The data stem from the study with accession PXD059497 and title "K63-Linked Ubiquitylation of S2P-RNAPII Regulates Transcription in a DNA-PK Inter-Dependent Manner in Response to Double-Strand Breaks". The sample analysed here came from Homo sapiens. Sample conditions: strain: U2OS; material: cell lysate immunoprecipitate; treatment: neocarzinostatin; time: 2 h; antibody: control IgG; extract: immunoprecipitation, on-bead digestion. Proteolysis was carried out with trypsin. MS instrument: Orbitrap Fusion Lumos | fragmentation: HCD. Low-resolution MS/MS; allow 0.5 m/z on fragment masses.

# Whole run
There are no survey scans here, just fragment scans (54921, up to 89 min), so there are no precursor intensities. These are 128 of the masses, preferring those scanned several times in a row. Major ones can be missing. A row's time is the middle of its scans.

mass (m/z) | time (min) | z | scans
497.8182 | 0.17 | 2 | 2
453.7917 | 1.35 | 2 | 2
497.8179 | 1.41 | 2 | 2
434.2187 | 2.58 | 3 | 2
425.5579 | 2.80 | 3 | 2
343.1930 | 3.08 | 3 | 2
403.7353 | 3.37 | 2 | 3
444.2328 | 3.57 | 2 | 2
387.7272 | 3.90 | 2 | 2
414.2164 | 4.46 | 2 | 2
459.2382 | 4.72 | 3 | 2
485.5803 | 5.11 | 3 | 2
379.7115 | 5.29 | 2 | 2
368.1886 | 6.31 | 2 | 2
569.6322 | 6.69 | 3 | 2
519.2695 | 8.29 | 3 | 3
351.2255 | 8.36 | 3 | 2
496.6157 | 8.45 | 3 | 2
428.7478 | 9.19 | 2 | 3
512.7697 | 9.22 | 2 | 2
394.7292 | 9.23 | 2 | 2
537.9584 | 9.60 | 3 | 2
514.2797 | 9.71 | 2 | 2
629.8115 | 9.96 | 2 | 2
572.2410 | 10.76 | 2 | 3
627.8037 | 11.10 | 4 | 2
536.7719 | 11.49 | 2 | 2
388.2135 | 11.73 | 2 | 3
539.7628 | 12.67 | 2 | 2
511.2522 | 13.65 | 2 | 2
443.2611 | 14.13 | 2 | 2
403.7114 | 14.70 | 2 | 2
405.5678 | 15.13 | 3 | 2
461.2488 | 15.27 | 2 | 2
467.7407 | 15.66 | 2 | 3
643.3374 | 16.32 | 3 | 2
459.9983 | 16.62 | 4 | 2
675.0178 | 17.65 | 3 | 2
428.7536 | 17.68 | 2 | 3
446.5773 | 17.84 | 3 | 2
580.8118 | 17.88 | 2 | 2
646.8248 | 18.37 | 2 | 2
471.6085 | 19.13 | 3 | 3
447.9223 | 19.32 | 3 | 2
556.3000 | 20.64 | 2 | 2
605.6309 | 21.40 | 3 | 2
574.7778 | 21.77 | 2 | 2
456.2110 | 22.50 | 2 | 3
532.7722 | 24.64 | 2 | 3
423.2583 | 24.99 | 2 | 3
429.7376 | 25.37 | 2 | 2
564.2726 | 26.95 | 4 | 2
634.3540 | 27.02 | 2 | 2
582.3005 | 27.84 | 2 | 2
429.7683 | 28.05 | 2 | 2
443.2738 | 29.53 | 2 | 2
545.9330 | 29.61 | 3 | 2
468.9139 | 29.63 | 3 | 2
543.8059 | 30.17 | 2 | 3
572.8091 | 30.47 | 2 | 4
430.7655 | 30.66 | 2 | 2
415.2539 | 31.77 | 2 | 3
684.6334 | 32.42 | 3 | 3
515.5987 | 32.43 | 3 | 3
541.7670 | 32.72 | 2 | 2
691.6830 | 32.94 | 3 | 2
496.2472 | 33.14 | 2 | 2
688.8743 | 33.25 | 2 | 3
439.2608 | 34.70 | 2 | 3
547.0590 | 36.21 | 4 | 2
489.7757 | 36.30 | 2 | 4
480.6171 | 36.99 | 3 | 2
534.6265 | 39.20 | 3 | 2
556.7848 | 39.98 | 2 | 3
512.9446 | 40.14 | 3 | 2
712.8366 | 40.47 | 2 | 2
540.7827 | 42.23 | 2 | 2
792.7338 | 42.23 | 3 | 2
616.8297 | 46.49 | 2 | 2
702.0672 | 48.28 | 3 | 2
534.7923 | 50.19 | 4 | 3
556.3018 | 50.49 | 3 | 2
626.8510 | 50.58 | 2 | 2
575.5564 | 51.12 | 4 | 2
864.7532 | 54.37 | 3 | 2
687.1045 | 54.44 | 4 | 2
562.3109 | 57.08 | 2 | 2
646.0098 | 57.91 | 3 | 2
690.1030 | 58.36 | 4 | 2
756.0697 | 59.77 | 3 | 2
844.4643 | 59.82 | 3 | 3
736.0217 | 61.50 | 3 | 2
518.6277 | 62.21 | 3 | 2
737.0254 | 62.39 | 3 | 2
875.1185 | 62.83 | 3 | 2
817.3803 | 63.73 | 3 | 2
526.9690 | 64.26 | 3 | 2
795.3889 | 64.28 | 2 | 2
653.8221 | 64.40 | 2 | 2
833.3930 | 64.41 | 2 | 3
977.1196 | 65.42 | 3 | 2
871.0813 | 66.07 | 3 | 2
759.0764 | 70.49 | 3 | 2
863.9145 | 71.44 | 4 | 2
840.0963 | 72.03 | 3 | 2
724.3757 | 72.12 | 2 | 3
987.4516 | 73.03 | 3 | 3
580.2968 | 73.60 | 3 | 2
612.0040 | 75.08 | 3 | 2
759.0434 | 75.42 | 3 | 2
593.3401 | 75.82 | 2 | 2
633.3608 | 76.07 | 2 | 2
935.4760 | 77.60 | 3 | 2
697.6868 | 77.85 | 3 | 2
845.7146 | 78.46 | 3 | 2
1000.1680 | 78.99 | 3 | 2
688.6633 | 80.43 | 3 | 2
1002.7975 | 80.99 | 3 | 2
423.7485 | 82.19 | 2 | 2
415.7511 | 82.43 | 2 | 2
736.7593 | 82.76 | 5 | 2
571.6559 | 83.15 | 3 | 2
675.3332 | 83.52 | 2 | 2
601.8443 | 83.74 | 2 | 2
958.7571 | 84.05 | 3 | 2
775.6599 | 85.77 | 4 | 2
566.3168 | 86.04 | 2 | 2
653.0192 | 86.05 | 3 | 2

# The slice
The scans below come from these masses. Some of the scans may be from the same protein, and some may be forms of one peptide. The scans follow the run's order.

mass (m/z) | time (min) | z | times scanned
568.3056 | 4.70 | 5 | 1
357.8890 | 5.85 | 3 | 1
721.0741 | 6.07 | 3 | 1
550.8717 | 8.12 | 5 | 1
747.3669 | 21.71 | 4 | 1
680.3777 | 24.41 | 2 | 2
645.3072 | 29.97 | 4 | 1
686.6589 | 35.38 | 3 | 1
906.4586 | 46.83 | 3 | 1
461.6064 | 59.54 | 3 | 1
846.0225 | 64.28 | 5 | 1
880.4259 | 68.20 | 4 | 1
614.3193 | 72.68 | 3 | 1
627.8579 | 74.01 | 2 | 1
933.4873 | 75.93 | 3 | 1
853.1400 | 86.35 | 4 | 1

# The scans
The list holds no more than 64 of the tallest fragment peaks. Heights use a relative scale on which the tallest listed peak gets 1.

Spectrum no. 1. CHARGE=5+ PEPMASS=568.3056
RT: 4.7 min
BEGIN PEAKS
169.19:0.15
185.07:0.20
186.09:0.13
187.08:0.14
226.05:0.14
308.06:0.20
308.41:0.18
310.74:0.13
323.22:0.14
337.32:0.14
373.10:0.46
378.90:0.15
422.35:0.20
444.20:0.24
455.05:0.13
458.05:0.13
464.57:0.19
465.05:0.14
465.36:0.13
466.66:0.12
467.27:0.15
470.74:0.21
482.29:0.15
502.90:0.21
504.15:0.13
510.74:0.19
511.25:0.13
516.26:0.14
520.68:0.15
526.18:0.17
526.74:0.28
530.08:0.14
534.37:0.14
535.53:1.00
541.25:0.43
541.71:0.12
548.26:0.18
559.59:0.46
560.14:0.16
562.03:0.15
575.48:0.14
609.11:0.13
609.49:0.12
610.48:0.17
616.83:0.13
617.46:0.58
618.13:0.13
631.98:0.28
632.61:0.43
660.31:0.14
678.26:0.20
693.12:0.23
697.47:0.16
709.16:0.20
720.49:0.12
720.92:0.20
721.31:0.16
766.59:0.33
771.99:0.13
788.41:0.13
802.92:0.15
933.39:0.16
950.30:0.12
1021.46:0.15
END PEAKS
Peaks accounted for:
| m/z | ion |
|---|---|
| 535.53 | b14^3+ |
| 617.46 | y11^2+ |
| 373.10 | y3 or b3 |
| 541.25 | y5 |
| 766.59 | b20^3+ |
| 631.98 | b11^2+ |
| 444.20 | y4 |
| 470.74 | b8^2+ |
| 678.26 | y6 |
| 1021.46 | y9 |
| 802.92 | b14^2+ |
| 187.08 | b3^2+ or y3^2+ |
| 660.31 | y6-H2O |
| 788.41 | y14^2+ or y7-H2O |
Top candidate: RESSRPVKPPKKDVPDSQQHPAPEK 99%
Source protein: Bromodomain-containing protein 4 (BRD4, O60885)

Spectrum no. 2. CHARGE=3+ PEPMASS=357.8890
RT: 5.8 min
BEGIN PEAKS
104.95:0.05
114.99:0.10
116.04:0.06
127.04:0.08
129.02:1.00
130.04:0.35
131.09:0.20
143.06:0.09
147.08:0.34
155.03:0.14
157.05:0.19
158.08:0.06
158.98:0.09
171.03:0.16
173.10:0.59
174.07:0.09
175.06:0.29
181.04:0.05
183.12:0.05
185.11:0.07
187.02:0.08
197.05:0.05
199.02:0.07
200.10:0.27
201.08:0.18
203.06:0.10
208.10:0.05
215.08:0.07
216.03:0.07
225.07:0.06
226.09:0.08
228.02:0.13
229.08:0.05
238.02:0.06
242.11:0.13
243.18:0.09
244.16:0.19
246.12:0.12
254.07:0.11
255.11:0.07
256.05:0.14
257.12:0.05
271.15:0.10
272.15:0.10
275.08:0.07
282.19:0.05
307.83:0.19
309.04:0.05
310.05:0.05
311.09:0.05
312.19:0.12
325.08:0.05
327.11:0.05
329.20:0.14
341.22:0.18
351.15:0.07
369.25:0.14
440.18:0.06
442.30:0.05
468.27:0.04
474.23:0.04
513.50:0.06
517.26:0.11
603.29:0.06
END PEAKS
Peaks accounted for:
| m/z | ion |
|---|---|
| 129.02 | b2 |
| 175.06 | y1 |
| 200.10 | a3 |
| 307.83 | b7^2+ |
| 157.05 | y1-H2O |
| 341.22 | b4 |
| 228.02 | b3 or y2-H2O |
| 246.12 | y2 |
| 442.30 | b5 |
Top candidate: GAVLTATVLAR 90%; else KNAKEALAVK 5%
Source protein: Intercellular adhesion molecule 5 (ICAM5, Q9UMF0)

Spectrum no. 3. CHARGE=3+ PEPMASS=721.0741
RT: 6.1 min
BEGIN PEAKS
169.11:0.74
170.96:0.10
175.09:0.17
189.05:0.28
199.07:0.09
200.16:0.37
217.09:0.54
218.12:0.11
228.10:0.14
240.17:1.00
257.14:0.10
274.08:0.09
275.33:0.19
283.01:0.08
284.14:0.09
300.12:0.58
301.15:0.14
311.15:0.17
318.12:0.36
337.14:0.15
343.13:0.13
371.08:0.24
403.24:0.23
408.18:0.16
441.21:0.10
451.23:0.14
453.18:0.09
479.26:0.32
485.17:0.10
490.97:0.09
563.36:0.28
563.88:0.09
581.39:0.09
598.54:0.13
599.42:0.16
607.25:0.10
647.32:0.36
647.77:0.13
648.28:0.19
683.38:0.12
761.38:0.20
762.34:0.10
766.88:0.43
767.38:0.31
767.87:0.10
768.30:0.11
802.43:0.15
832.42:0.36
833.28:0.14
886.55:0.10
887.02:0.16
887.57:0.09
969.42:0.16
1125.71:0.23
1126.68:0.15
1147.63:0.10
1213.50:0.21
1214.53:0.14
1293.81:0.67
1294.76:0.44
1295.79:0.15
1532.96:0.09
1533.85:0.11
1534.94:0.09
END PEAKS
Peaks accounted for: no ion series assigned
Top candidate: no confident match

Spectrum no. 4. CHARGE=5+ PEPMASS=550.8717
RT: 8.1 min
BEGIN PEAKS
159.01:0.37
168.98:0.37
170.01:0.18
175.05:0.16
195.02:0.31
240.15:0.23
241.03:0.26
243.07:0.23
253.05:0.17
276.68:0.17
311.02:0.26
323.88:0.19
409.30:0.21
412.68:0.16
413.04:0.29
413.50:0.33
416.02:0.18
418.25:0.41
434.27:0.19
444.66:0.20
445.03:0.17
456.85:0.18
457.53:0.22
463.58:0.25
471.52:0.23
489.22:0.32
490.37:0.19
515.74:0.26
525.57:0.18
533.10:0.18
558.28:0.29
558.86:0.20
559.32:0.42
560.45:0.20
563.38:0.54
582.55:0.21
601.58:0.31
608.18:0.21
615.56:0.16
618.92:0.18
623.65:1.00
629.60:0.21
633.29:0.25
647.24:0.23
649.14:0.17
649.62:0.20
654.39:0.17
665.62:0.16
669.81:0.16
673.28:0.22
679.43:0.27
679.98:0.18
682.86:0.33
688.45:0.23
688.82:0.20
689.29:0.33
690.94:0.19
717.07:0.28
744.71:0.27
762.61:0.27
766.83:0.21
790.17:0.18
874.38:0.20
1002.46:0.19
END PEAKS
Peaks accounted for:
| m/z | ion |
|---|---|
| 623.65 | y13^2+ |
| 418.25 | y4 |
| 159.01 | immonium W |
| 689.29 | y7 |
| 489.22 | y5 |
| 409.30 | y8^2+ |
| 874.38 | y9 |
| 688.82 | b11^2+ |
| 558.86 | y12^2+ |
| 1002.46 | y10 |
| 175.05 | y1 |
Top candidate: WHHEEEKMGVLEEGGKGKEAAGSVR 99%
Source protein: G patch domain-containing protein 4 (GPATCH4, Q5T3I0)

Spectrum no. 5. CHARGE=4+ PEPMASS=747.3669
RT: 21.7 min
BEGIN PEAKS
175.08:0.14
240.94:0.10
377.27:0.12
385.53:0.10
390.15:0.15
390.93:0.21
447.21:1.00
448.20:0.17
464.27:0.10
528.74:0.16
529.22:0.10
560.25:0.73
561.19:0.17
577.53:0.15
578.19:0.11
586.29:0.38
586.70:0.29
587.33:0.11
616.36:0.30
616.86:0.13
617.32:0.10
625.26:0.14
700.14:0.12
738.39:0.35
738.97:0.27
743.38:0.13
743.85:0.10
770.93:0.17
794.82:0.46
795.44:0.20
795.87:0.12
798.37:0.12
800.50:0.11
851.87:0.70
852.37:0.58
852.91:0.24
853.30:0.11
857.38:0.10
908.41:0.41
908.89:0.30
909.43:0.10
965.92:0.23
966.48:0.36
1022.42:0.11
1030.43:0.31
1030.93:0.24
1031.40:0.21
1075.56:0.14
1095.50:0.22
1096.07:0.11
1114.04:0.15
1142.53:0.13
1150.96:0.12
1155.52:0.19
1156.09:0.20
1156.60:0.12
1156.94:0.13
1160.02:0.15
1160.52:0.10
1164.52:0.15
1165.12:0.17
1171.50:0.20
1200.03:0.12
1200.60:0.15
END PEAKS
Peaks accounted for:
| m/z | ion |
|---|---|
| 447.21 | y5 |
| 560.25 | y6 |
| 851.87 | y16^2+ |
| 794.82 | y15^2+ |
| 908.41 | y17^2+ |
| 586.29 | b9^2+ or b14^3+ |
| 738.39 | y14^2+ |
| 1030.43 | y19^2+ |
| 616.36 | y12^2+ |
| 965.92 | y18^2+ |
| 1095.50 | y20^2+ |
| 1171.50 | b9 |
| 1155.52 | b19-H2O^2+ |
| 448.20 | y5 isotope |
| 561.19 | y6 isotope |
| 528.74 | b8^2+ |
| 1164.52 | b19^2+ |
| 1160.02 | y21^2+ |
| 1114.04 | b18^2+ |
| 390.15 | y4 |
| 175.08 | y1 |
| 1075.56 | y11 |
| 700.14 | b11^2+ or b17^3+ |
| 798.37 | b6 |
| 464.27 | b7^2+ |
Top candidate: KRQQQEEEDLNLEDRGEETVLGGGTR 99%
Source protein: G patch domain-containing protein 4 (GPATCH4, Q5T3I0)

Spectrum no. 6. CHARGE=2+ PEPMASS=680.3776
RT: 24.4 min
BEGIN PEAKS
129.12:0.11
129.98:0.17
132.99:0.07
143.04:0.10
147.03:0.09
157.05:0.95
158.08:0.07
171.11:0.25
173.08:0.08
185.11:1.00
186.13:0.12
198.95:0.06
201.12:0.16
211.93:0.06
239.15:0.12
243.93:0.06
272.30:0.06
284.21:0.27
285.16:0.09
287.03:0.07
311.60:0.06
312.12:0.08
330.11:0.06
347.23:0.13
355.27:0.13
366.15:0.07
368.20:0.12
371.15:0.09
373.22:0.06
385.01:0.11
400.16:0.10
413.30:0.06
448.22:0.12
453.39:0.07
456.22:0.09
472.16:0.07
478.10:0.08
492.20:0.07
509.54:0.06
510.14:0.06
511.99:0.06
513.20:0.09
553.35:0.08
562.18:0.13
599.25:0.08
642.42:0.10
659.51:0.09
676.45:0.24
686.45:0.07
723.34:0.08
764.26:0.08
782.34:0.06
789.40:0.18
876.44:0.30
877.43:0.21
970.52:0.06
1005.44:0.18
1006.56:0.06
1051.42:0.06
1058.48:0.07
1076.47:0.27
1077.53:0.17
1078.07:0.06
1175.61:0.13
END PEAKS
Peaks accounted for:
| m/z | ion |
|---|---|
| 185.11 | b2 |
| 157.05 | a2 |
| 876.44 | y8 |
| 1076.47 | y10 |
| 284.21 | b3 |
| 676.45 | y6 |
| 877.43 | y8 isotope |
| 1005.44 | y9 |
| 789.40 | y7 |
| 1077.53 | y10 isotope |
| 129.98 | y1-NH3 |
| 347.23 | y3 |
| 562.18 | y5 |
| 1175.61 | y11 |
| 355.27 | b4 |
| 448.22 | y4 |
| 129.12 | y1-H2O |
| 147.03 | y1 |
| 456.22 | a5 |
| 553.35 | b6-H2O |
| 1058.48 | y10-H2O |
| 1006.56 | y9 isotope |
Top candidate: AIVAESLNNTSIK 99%
Source protein: Replication factor C subunit 1 (RFC1, P35251)

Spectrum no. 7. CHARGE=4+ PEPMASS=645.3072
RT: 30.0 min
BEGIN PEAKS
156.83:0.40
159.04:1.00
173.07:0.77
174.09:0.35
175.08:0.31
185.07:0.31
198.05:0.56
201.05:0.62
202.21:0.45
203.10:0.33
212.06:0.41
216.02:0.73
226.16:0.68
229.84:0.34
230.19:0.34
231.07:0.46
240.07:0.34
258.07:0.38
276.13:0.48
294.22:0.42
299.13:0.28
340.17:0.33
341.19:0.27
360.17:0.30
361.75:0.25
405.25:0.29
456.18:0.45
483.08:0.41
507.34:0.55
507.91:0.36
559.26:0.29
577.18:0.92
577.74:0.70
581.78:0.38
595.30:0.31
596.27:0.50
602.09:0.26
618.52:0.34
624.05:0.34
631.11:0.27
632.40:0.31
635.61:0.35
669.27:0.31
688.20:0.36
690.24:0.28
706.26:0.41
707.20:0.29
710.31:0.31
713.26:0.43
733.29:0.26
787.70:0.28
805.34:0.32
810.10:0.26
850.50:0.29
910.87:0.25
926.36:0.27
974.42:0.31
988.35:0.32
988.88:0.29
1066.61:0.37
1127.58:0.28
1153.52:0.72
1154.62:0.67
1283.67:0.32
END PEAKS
Peaks accounted for:
| m/z | ion |
|---|---|
| 159.04 | immonium W |
| 1153.52 | y10 |
| 507.34 | y4 |
| 706.26 | y12^2+ |
| 1066.61 | y9 |
| 635.61 | y5 |
| 360.17 | y3 |
| 926.36 | y16^2+ |
| 361.75 | y6^2+ |
Top candidate: QKWAVDPQNTAWSNDDSKFGQR 90%
Source protein: PIN2/TERF1-interacting telomerase inhibitor 1 (PINX1, Q96BK5)

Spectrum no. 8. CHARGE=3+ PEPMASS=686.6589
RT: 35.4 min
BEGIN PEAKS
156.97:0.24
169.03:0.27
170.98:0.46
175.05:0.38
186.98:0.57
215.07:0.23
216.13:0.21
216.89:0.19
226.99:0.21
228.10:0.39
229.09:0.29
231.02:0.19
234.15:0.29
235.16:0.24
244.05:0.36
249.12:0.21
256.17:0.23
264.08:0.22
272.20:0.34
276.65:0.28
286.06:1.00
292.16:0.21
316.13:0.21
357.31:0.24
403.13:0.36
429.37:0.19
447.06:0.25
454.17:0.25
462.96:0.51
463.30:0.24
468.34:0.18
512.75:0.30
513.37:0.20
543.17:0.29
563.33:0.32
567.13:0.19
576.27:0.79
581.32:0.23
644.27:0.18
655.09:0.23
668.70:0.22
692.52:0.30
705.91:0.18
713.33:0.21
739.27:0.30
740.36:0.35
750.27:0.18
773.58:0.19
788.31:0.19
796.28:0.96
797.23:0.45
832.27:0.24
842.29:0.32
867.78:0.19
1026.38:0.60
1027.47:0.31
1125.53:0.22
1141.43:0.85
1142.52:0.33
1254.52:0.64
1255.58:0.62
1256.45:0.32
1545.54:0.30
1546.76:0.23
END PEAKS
Peaks accounted for:
| m/z | ion |
|---|---|
| 286.06 | b3 |
| 796.28 | y6 |
| 1141.43 | y9 |
| 576.27 | y4 |
| 1254.52 | y10 |
| 1255.58 | y10 isotope |
| 1026.38 | y8 |
| 462.96 | y3 |
| 170.98 | b2 |
| 797.23 | y6 isotope |
| 175.05 | y1 |
| 403.13 | b7^2+ |
| 1142.52 | y9 isotope |
| 1027.47 | y8 isotope |
| 739.27 | y5 |
| 1545.54 | y12 |
| 156.97 | y1-H2O |
| 773.58 | y12^2+ |
Top candidate: LGDVQYKIDDDGYLC[+57.0215]QR 99%
Source protein: Teneurin-2 (TENM2, Q9NT68)

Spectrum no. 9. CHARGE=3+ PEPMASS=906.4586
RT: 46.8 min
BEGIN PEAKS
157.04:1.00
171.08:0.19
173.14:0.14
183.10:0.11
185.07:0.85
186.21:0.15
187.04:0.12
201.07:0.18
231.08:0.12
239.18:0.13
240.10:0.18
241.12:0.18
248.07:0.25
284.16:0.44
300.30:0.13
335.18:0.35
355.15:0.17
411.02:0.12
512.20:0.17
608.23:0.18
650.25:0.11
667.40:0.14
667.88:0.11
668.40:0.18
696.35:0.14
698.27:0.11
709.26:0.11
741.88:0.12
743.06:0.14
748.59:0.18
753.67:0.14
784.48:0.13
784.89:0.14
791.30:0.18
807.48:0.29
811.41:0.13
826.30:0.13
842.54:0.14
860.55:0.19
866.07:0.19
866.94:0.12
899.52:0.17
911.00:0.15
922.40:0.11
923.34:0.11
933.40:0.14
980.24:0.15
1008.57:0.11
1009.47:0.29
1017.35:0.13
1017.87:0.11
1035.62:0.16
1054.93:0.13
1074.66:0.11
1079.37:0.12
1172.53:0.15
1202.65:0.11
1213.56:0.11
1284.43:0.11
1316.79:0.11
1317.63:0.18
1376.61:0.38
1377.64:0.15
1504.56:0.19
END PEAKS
Against scan 6, the neutral mass is about 1357.61 Da heavier. The peaks in common include scan 6's b2, b3 and b4. Moved by the same mass: scan 6's y1 to 1504.56 (y15 here).
Peaks accounted for:
| m/z | ion |
|---|---|
| 157.04 | a2 |
| 185.07 | b2 |
| 284.16 | b3 |
| 1376.61 | y14 |
| 335.18 | y3 |
| 807.48 | y9 |
| 1009.47 | y11 |
| 248.07 | y2 |
| 1504.56 | y15 |
| 608.23 | y6 |
| 355.15 | b4 |
| 1172.53 | y12 |
| 1377.64 | y14 isotope |
| 1017.35 | y20^2+ |
| 231.08 | y2-NH3 |
| 1008.57 | y20-H2O^2+ |
| 1213.56 | b12 |
| 922.40 | y10 |
Top candidate: AIVAESLNNTSIKGFYSN[+0.9840]GAASSVSTK 98%
Source protein: Replication factor C subunit 1 (RFC1, P35251)

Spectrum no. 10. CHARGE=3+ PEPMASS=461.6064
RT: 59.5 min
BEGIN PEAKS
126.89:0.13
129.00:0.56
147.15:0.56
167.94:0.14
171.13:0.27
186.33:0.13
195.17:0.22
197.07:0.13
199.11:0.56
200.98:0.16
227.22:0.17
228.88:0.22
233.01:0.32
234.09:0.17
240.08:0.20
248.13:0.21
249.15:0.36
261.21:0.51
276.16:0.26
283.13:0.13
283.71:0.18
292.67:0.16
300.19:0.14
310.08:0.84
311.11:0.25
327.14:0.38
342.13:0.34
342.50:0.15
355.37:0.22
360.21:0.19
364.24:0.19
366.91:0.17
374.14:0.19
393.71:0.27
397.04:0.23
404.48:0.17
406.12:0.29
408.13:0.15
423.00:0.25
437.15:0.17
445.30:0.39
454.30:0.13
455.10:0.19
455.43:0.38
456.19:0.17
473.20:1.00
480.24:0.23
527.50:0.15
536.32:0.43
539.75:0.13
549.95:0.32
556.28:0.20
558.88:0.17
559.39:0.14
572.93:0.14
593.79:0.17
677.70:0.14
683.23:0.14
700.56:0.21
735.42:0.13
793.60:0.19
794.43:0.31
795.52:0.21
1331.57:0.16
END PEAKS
Peaks accounted for:
| m/z | ion |
|---|---|
| 473.20 | b5 |
| 310.08 | y2 |
| 129.00 | y1-H2O |
| 147.15 | y1 |
| 536.32 | y4 |
| 406.12 | y3-NH3 or y6^2+ |
| 556.28 | y9^2+ |
| 360.21 | b4 |
Top candidate: KSGSLVQFLLYK 99%
Source protein: Melanoma-associated antigen B2 (MAGEB2, O15479)

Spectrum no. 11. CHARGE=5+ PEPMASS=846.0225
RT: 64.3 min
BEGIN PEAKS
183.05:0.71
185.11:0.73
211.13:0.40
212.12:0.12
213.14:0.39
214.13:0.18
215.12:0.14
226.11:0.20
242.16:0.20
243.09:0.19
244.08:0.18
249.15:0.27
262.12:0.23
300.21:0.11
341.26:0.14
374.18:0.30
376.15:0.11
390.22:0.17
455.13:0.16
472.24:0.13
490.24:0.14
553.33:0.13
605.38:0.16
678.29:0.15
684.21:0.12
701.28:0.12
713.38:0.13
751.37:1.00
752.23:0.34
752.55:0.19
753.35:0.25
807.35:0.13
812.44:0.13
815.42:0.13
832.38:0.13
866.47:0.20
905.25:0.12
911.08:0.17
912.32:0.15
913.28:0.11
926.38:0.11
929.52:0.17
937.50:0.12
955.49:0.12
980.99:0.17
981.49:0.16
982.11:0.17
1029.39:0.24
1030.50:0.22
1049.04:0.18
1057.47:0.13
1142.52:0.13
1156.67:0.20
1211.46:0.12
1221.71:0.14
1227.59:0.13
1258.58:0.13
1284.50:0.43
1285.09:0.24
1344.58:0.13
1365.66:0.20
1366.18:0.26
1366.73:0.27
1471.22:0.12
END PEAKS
Peaks accounted for:
| m/z | ion |
|---|---|
| 751.37 | y6 |
| 185.11 | a2 |
| 1284.50 | y21^2+ |
| 213.14 | b2 |
| 752.23 | y6 isotope |
| 1366.73 | b13-NH3 |
| 1029.39 | y8 |
| 262.12 | y2 |
| 866.47 | y7 |
| 1365.66 | y22^2+ or b13-H2O |
| 980.99 | y24^3+ |
| 390.22 | y3 |
| 911.08 | y22^3+ |
| 455.13 | b4 |
| 341.26 | b3 |
| 1057.47 | b19-H2O^2+ |
| 807.35 | y13^2+ |
| 553.33 | y4 |
| 1227.59 | y20^2+ |
| 812.44 | b8 |
| 1142.52 | y9 |
| 684.21 | b7 |
| 1471.22 | y24^2+ |
| 376.15 | y6^2+ |
Top candidate: VLQNGGDKLETMPLYLEDDIRPDIKDDIYDPTYKDK 99%
Source protein: Stearoyl-CoA desaturase (SCD, O00767)

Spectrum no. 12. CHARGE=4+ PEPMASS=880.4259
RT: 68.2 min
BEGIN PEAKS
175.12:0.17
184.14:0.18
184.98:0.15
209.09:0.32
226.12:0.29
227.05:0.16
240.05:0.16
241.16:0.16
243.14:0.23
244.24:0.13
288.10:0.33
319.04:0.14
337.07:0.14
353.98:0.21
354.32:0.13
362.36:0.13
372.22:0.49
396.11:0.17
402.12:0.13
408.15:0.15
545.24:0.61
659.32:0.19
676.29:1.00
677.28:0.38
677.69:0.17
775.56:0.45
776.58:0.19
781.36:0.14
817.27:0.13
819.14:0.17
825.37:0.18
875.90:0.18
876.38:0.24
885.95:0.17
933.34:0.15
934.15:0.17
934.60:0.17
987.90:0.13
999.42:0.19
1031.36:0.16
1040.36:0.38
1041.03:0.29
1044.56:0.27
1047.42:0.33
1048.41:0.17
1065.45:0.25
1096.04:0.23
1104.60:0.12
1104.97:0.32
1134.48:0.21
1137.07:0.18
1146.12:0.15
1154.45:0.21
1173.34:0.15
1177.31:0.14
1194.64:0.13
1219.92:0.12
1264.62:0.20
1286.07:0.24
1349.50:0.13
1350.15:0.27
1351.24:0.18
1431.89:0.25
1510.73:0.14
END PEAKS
Peaks accounted for:
| m/z | ion |
|---|---|
| 676.29 | y6 |
| 545.24 | y5 |
| 372.22 | b3 |
| 775.56 | y7 |
| 677.28 | y6 isotope |
| 1040.36 | y19^2+ |
| 288.10 | y2 |
| 1047.42 | y10 |
| 1104.97 | y20^2+ |
| 209.09 | y3^2+ |
| 1350.15 | y24^2+ |
| 1065.45 | b9 |
| 876.38 | y8 |
| 243.14 | b2 |
| 1134.48 | y11 |
| 1154.45 | y21^2+ |
| 776.58 | y7 isotope |
| 175.12 | y1 |
Top candidate: NKEQGTYEDFVEGLRVFDKESNGTVMGAELR 99%
Source protein: Myosin light chain 4 (MYL4, P12829)

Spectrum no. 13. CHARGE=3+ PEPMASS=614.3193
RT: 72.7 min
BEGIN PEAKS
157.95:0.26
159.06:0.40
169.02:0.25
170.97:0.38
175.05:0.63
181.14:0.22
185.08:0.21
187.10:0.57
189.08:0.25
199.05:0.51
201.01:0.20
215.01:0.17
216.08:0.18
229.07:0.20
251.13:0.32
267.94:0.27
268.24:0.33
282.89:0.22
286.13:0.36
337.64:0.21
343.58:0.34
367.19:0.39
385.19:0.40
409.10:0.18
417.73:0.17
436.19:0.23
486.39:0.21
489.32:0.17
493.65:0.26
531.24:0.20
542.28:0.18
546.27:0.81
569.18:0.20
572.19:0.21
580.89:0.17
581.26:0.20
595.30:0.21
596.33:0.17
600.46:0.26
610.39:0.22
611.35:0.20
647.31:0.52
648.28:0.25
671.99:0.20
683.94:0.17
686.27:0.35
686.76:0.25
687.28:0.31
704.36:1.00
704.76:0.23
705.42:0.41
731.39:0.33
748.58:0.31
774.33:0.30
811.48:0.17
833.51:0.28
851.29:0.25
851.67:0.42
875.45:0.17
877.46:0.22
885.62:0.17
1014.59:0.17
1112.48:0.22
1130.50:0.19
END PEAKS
Peaks accounted for:
| m/z | ion |
|---|---|
| 704.36 | y7 |
| 546.27 | y5 |
| 175.05 | y1 |
| 187.10 | a2 |
| 647.31 | y6 |
| 385.19 | y3-NH3 or a4 |
| 286.13 | y2-NH3 |
| 851.29 | y8 |
| 1112.48 | y10-NH3 |
| 581.26 | b6-H2O |
| 569.18 | b10^2+ |
| 215.01 | b2 |
| 1014.59 | y9 |
| 489.32 | y4 |
Top candidate: LTPTSVLDYFGTGSVQR 99%
Source protein: Replication factor C subunit 1 (RFC1, P35251)

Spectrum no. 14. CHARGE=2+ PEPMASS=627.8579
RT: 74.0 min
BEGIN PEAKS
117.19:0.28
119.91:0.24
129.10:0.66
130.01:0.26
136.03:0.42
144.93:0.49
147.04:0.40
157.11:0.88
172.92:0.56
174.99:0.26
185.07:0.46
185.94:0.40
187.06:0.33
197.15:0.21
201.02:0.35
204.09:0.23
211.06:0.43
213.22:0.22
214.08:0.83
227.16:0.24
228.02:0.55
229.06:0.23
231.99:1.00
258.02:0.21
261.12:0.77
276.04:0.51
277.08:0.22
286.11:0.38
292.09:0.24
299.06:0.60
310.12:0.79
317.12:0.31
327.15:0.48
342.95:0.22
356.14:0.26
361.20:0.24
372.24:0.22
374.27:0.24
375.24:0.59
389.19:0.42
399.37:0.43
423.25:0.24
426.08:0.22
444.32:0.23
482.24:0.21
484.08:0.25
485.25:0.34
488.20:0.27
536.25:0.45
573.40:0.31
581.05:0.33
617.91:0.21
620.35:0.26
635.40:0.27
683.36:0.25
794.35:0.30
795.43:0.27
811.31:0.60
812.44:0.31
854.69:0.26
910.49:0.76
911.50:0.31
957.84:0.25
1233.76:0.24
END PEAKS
Relative to scan 10, the neutral mass is about 128.10 Da lighter. The peaks in common include scan 10's y1, y2 and y4. Shifted by that mass: that scan's b4 to 231.99 (b3 here).
Peaks accounted for:
| m/z | ion |
|---|---|
| 231.99 | b3 |
| 214.08 | b3-H2O |
| 310.12 | y2 |
| 910.49 | y7 |
| 129.10 | y1-H2O |
| 811.31 | y6 |
| 144.93 | b2 |
| 327.15 | b4-H2O |
| 536.25 | y4 |
| 136.03 | immonium Y |
| 147.04 | y1 |
| 317.12 | a4 |
| 812.44 | y6 isotope |
| 911.50 | y7 isotope |
| 683.36 | y5 |
| 292.09 | y2-H2O |
| 119.91 | immonium F |
| 423.25 | y3 |
| 204.09 | a3 |
| 426.08 | b5-H2O |
Top candidate: SGSLVQFLLYK 99%
Source protein: Melanoma-associated antigen B2 (MAGEB2, O15479)

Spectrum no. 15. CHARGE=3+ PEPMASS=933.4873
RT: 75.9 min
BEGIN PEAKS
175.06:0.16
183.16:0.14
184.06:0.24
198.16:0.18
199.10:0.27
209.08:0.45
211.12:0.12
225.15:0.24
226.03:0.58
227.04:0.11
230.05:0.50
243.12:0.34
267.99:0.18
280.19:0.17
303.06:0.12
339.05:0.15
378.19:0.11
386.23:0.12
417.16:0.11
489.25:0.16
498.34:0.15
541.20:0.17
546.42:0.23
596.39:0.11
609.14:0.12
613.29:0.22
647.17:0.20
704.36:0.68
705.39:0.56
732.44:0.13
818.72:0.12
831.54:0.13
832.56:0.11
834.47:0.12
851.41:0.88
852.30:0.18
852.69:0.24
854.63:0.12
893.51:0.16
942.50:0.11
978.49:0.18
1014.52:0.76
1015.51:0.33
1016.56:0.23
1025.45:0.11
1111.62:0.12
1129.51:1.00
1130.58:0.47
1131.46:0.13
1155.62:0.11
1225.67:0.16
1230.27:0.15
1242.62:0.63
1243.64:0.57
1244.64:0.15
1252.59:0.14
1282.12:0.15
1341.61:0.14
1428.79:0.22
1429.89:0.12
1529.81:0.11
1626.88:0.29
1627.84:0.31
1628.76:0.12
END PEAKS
Relative to scan 13, this peptide measures about 957.50 Da heavier. The peaks in common include that scan's y1, y4, y5, y7, y8 and y9.
Peaks accounted for:
| m/z | ion |
|---|---|
| 1129.51 | y10 |
| 851.41 | y8 |
| 1014.52 | y9 |
| 704.36 | y7 |
| 1242.62 | y11 |
| 226.03 | b2-NH3 |
| 1243.64 | y11 isotope |
| 1130.58 | y10 isotope |
| 243.12 | b2 |
| 1015.51 | y9 isotope |
| 1627.84 | y15 isotope |
| 1626.88 | y15 |
| 225.15 | b2-H2O |
| 546.42 | y5 |
| 1428.79 | y13 |
| 852.30 | y8 isotope |
| 1225.67 | y11-NH3 |
| 175.06 | y1 |
| 489.25 | y4 |
| 1230.27 | y22^2+ |
| 1252.59 | b11-NH3 |
| 1341.61 | y12 |
| 732.44 | b7-H3PO4 |
| 303.06 | y2 |
| 834.47 | y8-NH3 |
| 1429.89 | y13 isotope |
| 1155.62 | b21^2+ or b10-NH3 |
| 1529.81 | y14 |
Top candidate: NKPLS[+79.9663]PIKLTPTSVLDYFGTGSVQR 95%
Source protein: Replication factor C subunit 1 (RFC1, P35251)

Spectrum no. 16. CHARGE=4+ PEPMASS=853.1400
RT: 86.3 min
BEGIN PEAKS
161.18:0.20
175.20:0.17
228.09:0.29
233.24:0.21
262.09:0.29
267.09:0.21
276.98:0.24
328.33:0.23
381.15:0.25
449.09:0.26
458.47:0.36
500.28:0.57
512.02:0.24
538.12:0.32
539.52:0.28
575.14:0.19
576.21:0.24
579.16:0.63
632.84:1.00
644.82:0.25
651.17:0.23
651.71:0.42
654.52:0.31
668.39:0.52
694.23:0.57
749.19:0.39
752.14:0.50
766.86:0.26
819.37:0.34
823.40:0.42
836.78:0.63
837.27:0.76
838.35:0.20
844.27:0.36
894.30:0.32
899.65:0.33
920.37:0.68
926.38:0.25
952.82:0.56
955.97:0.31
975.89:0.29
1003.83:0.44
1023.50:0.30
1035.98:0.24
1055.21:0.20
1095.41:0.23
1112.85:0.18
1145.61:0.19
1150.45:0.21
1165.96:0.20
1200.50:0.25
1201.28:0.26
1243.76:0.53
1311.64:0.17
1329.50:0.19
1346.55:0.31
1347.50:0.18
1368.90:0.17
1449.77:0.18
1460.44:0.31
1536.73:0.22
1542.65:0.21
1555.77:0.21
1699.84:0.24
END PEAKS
Peaks accounted for:
| m/z | ion |
|---|---|
| 920.37 | y23^3+ |
| 836.78 | b14^2+ |
| 579.16 | y5 |
| 694.23 | y6 |
| 819.37 | b7-H2O |
| 538.12 | b5 |
| 894.30 | b15^2+ |
| 1346.55 | y12 |
| 262.09 | y2 |
| 449.09 | b4-H2O |
| 651.17 | b6 |
| 1095.41 | y10-NH3 |
| 267.09 | b2 |
| 1542.65 | b13-NH3 |
| 1165.96 | y20^2+ |
| 1055.21 | y9 |
| 1329.50 | y12-NH3 |
| 1347.50 | y12 isotope |
| 175.20 | y1 |
Top candidate: EHLSALWKNEGFFLNYLFSGMDDDGMESR isolated at M+1 95%
Source protein: DNA-directed RNA polymerase I subunit RPA1 (POLR1A, O95602)

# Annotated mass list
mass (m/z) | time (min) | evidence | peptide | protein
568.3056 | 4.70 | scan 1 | RESSRPVKPPKKDVPDSQQHPAPEK | BRD4
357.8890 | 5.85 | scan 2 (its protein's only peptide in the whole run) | GAVLTATVLAR | ICAM5 (rests on one peptide)
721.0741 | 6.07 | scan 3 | not assigned | -
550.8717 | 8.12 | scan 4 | WHHEEEKMGVLEEGGKGKEAAGSVR | GPATCH4
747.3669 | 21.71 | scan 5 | KRQQQEEEDLNLEDRGEETVLGGGTR | GPATCH4
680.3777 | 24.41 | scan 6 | AIVAESLNNTSIK | RFC1
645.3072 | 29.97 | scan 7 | QKWAVDPQNTAWSNDDSKFGQR | PINX1
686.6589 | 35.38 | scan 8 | LGDVQYKIDDDGYLC[+57.0215]QR | TENM2
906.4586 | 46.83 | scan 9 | AIVAESLNNTSIKGFYSN[+0.9840]GAASSVSTK | RFC1
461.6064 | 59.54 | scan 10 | KSGSLVQFLLYK | MAGEB2
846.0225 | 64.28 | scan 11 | VLQNGGDKLETMPLYLEDDIRPDIKDDIYDPTYKDK | SCD
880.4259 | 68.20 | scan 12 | NKEQGTYEDFVEGLRVFDKESNGTVMGAELR | MYL4
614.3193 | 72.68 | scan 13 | LTPTSVLDYFGTGSVQR | RFC1
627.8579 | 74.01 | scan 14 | SGSLVQFLLYK | MAGEB2
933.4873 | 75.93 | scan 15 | NKPLS[+79.9663]PIKLTPTSVLDYFGTGSVQR | RFC1
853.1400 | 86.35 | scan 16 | EHLSALWKNEGFFLNYLFSGMDDDGMESR isolated at M+1 | POLR1A

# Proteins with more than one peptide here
- Scans 4 and 5: 2 peptides of G patch domain-containing protein 4 (GPATCH4, Q5T3I0). These scans cover residues 296-320 and 338-363 of its 446 residues.
- Scans 6, 9, 13 and 15: 4 peptides of Replication factor C subunit 1 (RFC1, P35251). These scans cover residues 152-176 and 688-714 of its 1148 residues.
- Scans 10 and 14: 2 peptides of Melanoma-associated antigen B2 (MAGEB2, O15479). These scans cover residues 114-125 of its 319 residues.